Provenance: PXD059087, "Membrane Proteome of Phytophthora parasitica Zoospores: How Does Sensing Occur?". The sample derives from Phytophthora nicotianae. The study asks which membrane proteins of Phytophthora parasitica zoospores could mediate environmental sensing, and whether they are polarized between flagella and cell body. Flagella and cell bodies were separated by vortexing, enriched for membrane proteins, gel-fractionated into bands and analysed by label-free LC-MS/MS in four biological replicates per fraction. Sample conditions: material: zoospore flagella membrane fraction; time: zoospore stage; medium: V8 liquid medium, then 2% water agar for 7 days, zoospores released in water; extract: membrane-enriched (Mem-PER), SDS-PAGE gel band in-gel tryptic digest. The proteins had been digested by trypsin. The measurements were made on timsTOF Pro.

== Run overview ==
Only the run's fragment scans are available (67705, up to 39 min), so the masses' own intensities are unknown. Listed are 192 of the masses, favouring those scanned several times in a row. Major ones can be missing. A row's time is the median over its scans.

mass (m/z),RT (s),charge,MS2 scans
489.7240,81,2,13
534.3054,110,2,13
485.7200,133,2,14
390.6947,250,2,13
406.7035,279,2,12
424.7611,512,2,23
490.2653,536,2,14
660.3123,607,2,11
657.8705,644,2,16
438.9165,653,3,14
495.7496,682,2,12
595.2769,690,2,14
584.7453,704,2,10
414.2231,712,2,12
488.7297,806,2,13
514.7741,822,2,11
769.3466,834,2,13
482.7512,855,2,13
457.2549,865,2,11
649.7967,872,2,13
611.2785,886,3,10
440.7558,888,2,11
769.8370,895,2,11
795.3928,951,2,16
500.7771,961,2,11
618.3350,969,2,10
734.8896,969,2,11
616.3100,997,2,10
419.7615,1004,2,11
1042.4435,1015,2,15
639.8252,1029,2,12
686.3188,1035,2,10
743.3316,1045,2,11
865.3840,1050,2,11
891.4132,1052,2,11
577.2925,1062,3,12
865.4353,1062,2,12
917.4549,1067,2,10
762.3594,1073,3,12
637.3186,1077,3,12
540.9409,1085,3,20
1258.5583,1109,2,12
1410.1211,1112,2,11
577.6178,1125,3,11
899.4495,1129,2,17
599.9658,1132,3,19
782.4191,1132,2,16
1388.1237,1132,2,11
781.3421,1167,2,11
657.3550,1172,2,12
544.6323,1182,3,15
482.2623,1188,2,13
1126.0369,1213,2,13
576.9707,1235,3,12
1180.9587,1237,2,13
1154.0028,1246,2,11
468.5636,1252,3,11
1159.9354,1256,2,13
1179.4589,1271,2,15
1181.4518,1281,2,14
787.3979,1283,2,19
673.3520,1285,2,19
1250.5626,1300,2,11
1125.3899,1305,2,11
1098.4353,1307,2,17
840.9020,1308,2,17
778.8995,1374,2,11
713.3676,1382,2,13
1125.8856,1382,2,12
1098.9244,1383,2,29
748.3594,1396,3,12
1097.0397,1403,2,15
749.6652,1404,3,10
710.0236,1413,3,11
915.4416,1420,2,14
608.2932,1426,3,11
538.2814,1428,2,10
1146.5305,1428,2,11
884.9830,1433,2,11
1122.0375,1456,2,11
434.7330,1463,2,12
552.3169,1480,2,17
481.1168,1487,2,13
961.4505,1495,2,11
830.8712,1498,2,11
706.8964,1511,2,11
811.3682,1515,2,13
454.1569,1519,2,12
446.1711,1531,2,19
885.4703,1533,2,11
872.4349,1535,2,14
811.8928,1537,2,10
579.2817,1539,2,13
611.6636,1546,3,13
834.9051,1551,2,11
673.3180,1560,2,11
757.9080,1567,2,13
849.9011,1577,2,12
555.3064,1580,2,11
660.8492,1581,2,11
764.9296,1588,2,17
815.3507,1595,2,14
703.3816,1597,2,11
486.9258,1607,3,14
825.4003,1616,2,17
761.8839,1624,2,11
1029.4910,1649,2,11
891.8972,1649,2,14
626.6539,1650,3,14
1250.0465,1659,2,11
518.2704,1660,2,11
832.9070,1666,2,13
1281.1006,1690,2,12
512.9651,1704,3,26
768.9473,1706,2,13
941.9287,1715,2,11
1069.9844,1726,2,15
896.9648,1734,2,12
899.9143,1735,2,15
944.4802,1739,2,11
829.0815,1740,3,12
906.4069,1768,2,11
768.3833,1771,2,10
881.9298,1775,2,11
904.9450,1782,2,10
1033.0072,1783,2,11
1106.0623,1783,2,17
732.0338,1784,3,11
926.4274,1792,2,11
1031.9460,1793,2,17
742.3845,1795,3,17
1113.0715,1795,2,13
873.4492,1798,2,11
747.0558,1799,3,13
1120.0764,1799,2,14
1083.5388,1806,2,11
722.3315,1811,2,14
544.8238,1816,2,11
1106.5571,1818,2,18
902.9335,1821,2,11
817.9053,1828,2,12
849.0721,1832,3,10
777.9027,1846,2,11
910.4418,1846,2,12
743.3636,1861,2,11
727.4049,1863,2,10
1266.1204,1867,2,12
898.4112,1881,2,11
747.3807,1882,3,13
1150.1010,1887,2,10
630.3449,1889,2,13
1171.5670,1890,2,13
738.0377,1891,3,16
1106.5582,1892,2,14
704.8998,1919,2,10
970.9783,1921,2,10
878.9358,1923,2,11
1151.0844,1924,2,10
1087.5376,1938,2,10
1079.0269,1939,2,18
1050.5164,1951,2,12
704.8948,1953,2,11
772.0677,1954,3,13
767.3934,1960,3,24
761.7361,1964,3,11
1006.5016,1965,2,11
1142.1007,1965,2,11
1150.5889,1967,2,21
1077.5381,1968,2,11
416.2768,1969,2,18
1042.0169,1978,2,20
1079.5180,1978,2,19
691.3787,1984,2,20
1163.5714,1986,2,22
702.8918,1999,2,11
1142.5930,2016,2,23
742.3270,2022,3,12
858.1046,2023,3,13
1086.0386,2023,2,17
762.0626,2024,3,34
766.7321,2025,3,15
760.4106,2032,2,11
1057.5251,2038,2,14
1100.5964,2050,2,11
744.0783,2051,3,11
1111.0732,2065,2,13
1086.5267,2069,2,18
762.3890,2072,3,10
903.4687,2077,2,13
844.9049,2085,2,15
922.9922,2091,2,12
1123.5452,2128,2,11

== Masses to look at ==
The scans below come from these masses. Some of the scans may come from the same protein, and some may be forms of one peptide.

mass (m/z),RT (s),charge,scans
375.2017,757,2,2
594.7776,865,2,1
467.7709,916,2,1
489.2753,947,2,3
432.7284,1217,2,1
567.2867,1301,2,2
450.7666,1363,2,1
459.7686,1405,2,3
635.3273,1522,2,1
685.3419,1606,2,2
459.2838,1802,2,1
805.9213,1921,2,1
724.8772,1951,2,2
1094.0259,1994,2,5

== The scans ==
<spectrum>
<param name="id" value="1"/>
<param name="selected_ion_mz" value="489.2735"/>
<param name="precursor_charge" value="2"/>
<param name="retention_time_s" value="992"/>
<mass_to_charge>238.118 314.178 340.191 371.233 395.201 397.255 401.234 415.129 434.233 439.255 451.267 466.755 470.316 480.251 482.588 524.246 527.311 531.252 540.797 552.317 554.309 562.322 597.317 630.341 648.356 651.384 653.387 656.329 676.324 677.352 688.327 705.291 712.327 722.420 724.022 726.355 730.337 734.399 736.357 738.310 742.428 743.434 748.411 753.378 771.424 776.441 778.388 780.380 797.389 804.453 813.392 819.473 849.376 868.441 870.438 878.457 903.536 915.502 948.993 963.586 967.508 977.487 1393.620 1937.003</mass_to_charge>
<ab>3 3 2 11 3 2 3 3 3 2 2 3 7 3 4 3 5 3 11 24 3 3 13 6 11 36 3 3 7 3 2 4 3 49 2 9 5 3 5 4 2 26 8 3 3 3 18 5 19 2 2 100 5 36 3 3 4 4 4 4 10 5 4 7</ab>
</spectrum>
Explained peaks:
819.473,y7
722.420,y6
651.384,y5
552.317,y4
401.234,y7-H2O++
238.118,b3-H2O
451.267,y3
Candidate peptides: {"ASPAVTLYR": "98%"}

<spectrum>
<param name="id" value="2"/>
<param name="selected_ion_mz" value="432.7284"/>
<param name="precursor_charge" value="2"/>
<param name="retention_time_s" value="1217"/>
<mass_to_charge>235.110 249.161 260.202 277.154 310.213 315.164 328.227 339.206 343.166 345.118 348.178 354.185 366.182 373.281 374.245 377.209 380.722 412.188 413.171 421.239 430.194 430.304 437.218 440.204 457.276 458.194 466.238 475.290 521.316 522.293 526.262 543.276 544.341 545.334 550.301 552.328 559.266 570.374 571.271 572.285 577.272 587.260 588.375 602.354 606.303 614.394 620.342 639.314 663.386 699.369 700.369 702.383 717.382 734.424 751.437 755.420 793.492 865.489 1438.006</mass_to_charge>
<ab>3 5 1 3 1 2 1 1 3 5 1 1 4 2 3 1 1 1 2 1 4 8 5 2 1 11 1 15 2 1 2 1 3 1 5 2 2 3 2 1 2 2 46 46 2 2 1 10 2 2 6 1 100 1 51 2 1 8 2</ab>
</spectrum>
Explained peaks:
717.382,y7
602.354,y6
430.304,y4
343.166,internal GDGL
235.110,a2
699.369,y7-H2O
373.281,y3
260.202,y2
545.334,y5
Candidate peptides: {"FDGDGLIK": "99%"}

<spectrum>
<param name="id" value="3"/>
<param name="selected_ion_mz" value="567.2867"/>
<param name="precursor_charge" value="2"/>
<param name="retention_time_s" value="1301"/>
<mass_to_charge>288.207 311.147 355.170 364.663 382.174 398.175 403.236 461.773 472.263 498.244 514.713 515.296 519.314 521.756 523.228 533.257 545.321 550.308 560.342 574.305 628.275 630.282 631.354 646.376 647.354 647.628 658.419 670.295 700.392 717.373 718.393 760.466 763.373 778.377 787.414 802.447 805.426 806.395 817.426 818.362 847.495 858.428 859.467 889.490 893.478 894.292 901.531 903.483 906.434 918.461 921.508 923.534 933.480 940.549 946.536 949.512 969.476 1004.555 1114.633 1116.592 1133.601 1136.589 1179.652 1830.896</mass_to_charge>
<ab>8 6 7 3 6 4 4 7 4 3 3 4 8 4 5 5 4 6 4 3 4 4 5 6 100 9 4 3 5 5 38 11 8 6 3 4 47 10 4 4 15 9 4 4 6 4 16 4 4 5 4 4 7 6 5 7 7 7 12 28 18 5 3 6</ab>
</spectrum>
Explained peaks:
647.354,y5
805.426,y7
718.393,y6
288.207,y2
933.480,y8
550.308,y4
700.392,y6-H2O
403.236,y3
398.175,b4-H2O
787.414,y7-H2O
Candidate peptides: {"EAQSAPFDLR": "99%"}

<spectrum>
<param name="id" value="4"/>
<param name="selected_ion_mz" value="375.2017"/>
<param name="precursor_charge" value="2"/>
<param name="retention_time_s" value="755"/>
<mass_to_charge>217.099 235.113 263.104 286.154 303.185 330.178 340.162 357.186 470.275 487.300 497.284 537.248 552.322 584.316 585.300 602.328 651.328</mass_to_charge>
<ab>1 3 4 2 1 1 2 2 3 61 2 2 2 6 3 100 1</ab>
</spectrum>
Explained peaks:
602.328,y6
487.300,y5
584.316,y6-H2O
263.104,b2
585.300,y6-NH3
470.275,y5-NH3
Candidate peptides: {"FDVAAAR": "85%"}

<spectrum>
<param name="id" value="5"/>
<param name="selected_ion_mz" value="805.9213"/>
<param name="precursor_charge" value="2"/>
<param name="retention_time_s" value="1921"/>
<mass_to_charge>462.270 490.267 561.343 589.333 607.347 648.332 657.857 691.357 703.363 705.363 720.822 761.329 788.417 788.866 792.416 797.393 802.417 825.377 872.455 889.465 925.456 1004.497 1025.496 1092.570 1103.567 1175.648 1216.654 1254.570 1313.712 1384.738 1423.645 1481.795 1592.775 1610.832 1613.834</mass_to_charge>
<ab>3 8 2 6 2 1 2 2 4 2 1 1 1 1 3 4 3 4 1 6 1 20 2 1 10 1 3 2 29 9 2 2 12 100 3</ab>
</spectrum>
Explained peaks:
1610.832,prec
1313.712,y12
1004.497,y9
1103.567,y10
1384.738,y13
490.267,b5-H2O
589.333,b6-H2O
889.465,y8
703.363,y6
1216.654,y11
1481.795,y14
607.347,b6
872.455,y8-NH3
Candidate peptides: {"EPAPLVDSVDQALEK": "99%"}

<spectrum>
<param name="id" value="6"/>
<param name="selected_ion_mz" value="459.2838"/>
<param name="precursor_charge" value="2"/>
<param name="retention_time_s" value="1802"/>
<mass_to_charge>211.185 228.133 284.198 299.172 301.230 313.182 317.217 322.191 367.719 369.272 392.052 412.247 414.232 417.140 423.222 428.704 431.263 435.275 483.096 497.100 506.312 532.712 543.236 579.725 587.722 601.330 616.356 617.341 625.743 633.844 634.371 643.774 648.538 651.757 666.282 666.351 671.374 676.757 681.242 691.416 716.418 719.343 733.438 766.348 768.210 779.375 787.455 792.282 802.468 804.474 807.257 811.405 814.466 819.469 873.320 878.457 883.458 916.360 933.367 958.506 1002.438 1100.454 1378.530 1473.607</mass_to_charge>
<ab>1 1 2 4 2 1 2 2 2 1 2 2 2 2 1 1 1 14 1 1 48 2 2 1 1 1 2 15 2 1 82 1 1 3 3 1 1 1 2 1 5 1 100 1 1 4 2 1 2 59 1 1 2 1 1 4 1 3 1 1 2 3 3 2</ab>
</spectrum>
Explained peaks:
733.438,y6
634.371,y5
804.474,y7
506.312,y4
617.341,y5-NH3
435.275,y3
716.418,y6-NH3
299.172,internal AVQ
284.198,b3
322.191,y2
787.455,y7-NH3
Candidate peptides: {"LAVQALFR": "99%"}

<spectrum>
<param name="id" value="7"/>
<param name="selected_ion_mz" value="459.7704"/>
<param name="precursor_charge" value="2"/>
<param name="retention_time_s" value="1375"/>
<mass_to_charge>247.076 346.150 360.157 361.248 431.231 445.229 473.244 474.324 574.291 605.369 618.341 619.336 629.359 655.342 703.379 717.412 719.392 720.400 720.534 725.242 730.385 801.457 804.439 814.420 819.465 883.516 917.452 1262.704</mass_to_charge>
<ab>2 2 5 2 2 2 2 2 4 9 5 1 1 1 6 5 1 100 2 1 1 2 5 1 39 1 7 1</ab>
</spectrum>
Explained peaks:
720.400,y6
819.465,y7
605.369,y5
703.379,y6-NH3
360.157,internal DML
473.244,internal DMLI
474.324,y4
247.076,internal DM
361.248,y3
801.457,y7-H2O
Candidate peptides: {"VVDMLITK": "99%"}

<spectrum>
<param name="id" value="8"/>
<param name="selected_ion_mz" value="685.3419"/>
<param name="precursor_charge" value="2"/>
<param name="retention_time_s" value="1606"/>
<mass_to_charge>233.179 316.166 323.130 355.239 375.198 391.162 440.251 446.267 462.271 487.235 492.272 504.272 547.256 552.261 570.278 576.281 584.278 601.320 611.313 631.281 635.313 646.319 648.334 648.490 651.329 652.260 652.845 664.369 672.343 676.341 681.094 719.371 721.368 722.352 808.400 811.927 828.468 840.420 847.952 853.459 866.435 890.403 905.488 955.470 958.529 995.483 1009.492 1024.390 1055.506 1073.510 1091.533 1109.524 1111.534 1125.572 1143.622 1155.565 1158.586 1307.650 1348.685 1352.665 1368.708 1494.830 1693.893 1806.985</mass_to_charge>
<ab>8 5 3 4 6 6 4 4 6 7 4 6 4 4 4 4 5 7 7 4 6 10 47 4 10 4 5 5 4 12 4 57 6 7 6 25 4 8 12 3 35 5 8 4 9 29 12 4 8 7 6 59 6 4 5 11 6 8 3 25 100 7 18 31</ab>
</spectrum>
Explained peaks:
1109.524,y10
719.371,y7
648.334,y6
866.435,y8
995.483,y9
676.341,prec-H2O++
722.352,b6
391.162,internal NEF
462.271,y4
890.403,b8-H2O
Candidate peptides: {"FLNEFAGESVTR": "99%"}

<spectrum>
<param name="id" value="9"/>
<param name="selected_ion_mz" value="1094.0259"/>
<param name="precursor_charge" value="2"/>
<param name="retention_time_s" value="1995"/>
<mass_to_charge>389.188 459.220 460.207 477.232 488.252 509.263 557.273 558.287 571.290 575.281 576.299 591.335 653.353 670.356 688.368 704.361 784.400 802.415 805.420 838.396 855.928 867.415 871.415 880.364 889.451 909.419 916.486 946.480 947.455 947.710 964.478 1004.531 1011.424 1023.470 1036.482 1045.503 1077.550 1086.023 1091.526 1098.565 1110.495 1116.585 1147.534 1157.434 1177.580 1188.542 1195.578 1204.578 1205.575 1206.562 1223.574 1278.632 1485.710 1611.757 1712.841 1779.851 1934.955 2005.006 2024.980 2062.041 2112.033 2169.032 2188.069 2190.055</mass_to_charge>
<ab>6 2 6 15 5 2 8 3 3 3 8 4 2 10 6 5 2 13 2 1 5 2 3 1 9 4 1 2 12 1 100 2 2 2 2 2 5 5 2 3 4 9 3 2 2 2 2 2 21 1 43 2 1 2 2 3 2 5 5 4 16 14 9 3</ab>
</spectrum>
Explained peaks: no assignments
Candidate peptides: unassigned

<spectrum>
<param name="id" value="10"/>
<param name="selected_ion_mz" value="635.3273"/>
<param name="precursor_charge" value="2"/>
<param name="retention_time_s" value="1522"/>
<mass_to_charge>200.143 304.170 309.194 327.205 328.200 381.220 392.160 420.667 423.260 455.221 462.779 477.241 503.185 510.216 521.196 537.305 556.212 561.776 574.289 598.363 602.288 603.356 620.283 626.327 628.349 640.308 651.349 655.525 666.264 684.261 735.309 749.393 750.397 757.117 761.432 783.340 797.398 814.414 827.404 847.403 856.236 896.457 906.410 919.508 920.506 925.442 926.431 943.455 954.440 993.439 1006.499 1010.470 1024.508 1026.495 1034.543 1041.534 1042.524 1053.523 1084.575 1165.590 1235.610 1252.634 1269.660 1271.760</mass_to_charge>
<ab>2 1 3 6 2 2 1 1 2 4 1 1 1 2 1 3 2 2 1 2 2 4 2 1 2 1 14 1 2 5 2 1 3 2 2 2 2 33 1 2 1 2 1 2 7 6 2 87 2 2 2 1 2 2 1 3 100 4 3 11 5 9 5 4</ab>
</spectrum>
Explained peaks:
1042.524,y8
943.455,y7
814.414,y6
651.349,y5
925.442,y7-H2O
327.205,b3
1269.660,prec
309.194,b3-H2O
537.305,y4
847.403,b7
1024.508,y8-H2O
926.431,y7-NH3
200.143,a2
423.260,y3
993.439,b8-NH3
602.288,b5-NH3
392.160,internal YNN
626.327,prec-H2O++
1010.470,b8
Candidate peptides: {"NLVEYNNYLK": "99%"}

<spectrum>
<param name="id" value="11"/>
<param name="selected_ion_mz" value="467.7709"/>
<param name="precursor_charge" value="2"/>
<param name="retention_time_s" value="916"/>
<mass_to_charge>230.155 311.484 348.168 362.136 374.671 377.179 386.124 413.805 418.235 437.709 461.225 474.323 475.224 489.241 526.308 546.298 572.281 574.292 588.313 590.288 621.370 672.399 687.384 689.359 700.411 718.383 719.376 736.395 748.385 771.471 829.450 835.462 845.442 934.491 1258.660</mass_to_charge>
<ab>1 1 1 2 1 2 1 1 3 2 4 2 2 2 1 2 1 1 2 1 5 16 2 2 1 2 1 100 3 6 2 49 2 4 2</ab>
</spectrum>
Relative to scan 7, this peptide measures about 16.00 Da heavier. Moved by the same mass: that scan's y5 to 621.370, y6 to 736.395, y7 to 835.462.
Explained peaks:
736.395,y6
835.462,y7
672.399,y6-CH4SO
621.370,y5
418.235,y7++
718.383,y6-H2O
475.224,internal VDM(+15.99)L
489.241,internal DM(+15.99)LI
546.298,a5
687.384,b6
574.292,b5
Candidate peptides: {"VVDM(+15.99)LITK": "99%"}

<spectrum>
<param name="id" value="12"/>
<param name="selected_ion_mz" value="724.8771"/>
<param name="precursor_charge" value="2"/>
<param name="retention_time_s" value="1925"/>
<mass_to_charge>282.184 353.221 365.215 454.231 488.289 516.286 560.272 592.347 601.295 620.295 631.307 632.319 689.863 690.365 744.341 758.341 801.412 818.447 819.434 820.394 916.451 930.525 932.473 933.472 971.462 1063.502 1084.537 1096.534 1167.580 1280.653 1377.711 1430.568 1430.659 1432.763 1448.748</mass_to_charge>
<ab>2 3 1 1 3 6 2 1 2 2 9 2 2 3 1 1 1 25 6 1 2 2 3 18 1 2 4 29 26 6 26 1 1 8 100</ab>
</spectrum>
Explained peaks:
1448.748,prec
1096.534,y9
1377.711,y12
1167.580,y10
818.447,y7
933.472,y8
631.307,b6
1280.653,y11
516.286,b5
1084.537,b10
353.221,b4
488.289,a5
632.319,y11-NH3++
560.272,internal PIAYD
282.184,b3
916.451,y8-NH3
365.215,y3
454.231,internal PENI
801.412,y7-NH3
971.462,b9
592.347,y5
Candidate peptides: {"APIAYDPENIFAK": "99%"}

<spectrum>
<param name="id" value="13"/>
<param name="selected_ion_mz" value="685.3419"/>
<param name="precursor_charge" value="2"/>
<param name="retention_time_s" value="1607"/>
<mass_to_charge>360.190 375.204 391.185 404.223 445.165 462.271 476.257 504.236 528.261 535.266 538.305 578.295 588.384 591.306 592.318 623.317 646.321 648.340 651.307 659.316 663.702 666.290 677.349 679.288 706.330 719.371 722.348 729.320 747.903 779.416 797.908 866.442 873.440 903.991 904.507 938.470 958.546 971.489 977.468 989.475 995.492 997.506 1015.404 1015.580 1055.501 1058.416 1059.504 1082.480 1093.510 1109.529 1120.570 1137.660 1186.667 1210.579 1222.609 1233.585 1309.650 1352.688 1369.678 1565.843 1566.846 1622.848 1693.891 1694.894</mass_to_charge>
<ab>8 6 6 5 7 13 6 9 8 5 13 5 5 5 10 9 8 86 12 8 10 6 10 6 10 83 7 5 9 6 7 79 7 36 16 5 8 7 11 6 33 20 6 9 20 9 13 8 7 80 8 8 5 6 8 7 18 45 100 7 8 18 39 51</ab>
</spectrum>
The same precursor as scan 8 and at about the same time. Shared peaks include scan 8's b6, y4, y6, y7, y8, y9 and y10.
Explained peaks:
1369.678,prec
648.340,y6
719.371,y7
1109.529,y10
866.442,y8
995.492,y9
462.271,y4
651.307,b5
977.468,y9-H2O
504.236,b4
623.317,a5
1222.609,y11
360.190,y7++
722.348,b6
375.204,b3
591.306,y5
Candidate peptides: {"FLNEFAGESVTR": "99%"}
Likely also present: M(+15.99)VIAGAGAVDHSQLVELAQK [z=3] - y9 1015.580, y15 1565.843, y16 1622.848, y17 1693.891

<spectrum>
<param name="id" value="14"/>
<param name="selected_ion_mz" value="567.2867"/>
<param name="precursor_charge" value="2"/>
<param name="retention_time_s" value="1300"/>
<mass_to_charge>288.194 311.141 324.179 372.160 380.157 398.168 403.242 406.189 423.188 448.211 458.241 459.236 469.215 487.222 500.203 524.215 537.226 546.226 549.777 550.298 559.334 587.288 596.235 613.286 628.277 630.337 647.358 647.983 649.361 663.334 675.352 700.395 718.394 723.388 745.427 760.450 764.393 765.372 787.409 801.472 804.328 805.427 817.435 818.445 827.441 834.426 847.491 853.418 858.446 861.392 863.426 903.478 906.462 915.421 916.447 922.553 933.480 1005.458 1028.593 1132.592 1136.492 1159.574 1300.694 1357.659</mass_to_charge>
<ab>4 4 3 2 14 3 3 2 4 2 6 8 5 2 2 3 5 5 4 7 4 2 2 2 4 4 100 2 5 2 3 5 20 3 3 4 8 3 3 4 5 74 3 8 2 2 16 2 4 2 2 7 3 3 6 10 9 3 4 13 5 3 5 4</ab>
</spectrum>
Same precursor as scan 3 and at about the same time. Recurring here: that scan's y4, y5, y6, y7 and y8.
Explained peaks:
647.358,y5
805.427,y7
718.394,y6
933.480,y8
550.298,y4
916.447,y8-NH3
458.241,y8-H2O++
700.395,y6-H2O
469.215,b5-H2O
311.141,b3-H2O
630.337,y5-NH3
398.168,b4-H2O
787.409,y7-H2O
324.179,y5++
487.222,b5
Candidate peptides: {"EAQSAPFDLR": "99%"}

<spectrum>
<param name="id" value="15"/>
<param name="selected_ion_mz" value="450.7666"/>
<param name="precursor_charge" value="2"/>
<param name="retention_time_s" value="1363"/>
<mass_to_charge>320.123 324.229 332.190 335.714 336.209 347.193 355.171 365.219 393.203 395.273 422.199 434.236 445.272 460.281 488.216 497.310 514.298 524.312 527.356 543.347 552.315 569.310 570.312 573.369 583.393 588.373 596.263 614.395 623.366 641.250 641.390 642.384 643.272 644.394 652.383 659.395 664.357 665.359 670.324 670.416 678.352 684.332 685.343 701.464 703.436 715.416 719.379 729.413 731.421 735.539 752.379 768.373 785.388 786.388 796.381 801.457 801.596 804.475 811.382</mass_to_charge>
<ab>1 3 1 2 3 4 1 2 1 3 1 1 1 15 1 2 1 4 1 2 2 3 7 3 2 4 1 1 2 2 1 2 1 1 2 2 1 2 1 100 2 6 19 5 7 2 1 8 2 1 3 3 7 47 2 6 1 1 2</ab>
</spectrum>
Explained peaks:
670.416,y6
460.281,y4
801.457,y7
347.193,y3
524.312,internal PLLAE
324.229,internal PLL
573.369,y5
335.714,y6++
Candidate peptides: {"VMPLLAEK": "85%"}

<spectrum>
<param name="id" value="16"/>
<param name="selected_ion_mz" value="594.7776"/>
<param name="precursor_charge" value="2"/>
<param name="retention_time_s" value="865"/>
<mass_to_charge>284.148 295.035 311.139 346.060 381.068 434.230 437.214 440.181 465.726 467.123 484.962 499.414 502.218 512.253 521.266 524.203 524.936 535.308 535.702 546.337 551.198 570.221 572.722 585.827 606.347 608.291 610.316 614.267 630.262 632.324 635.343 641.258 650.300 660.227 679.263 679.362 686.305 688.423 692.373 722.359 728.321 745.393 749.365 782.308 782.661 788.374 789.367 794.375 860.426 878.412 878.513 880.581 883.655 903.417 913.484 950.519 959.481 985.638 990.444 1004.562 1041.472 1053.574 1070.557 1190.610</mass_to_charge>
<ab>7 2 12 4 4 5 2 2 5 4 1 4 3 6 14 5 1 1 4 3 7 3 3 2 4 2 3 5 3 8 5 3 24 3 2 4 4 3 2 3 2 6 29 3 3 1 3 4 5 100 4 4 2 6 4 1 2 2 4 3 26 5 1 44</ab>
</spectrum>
Explained peaks:
878.412,y8
749.365,y7
1041.472,y9
650.300,y6
311.139,b2
434.230,y4
440.181,b3
Candidate peptides: {"FYEVESDATK": "99%"}

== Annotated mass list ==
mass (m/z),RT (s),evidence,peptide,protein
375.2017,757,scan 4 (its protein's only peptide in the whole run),FDVAAAR,EF-hand domain-containing protein (W2MZ15) (rests on one peptide)
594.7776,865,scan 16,FYEVESDATK,Rho-GAP domain-containing protein (W2L763)
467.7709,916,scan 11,VVDM(+15.99)LITK,Complex 1 LYR protein domain-containing protein (W2GPA6)
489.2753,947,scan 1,ASPAVTLYR,Complex 1 LYR protein domain-containing protein (W2GPA6)
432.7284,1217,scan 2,FDGDGLIK,Hit protein (W2JAT2)
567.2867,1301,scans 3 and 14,EAQSAPFDLR,Rho-GAP domain-containing protein (W2L763)
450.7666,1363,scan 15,VMPLLAEK,Uncharacterized protein (A0A0W8BZA8)
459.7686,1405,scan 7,VVDMLITK,Complex 1 LYR protein domain-containing protein (W2GPA6)
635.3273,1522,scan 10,NLVEYNNYLK,Uncharacterized protein (A0A0W8BZA8)
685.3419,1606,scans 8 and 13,FLNEFAGESVTR,Rho-GAP domain-containing protein (W2L763)
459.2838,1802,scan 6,LAVQALFR,Complex 1 LYR protein domain-containing protein (W2GPA6)
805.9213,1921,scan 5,EPAPLVDSVDQALEK,Complex 1 LYR protein domain-containing protein (W2GPA6)
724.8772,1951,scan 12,APIAYDPENIFAK,Hit protein (W2JAT2)
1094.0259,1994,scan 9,unlabelled,-

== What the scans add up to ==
- Scans 1, 5, 6, 7 and 11: 4 peptides of Complex 1 LYR protein domain-containing protein (L914_10722, W2GPA6). These scans cover residues 16-24, 48-55, 65-72 and 102-116 of its 128 residues.
- Scans 2 and 12: 2 peptides of Hit protein (AM587_10013258, W2JAT2). These scans cover residues 2-14 and 113-120 of its 144 residues.
- Scans 3, 8, 13, 14 and 16: 3 peptides of Rho-GAP domain-containing protein (L917_08547, W2L763). These scans cover residues 601-610, 617-628 and 674-683 of its 781 residues.
- Scans 10 and 15: 2 peptides of Uncharacterized protein (AM587_10005359, A0A0W8BZA8). These scans cover residues 130-139 and 234-241 of its 546 residues.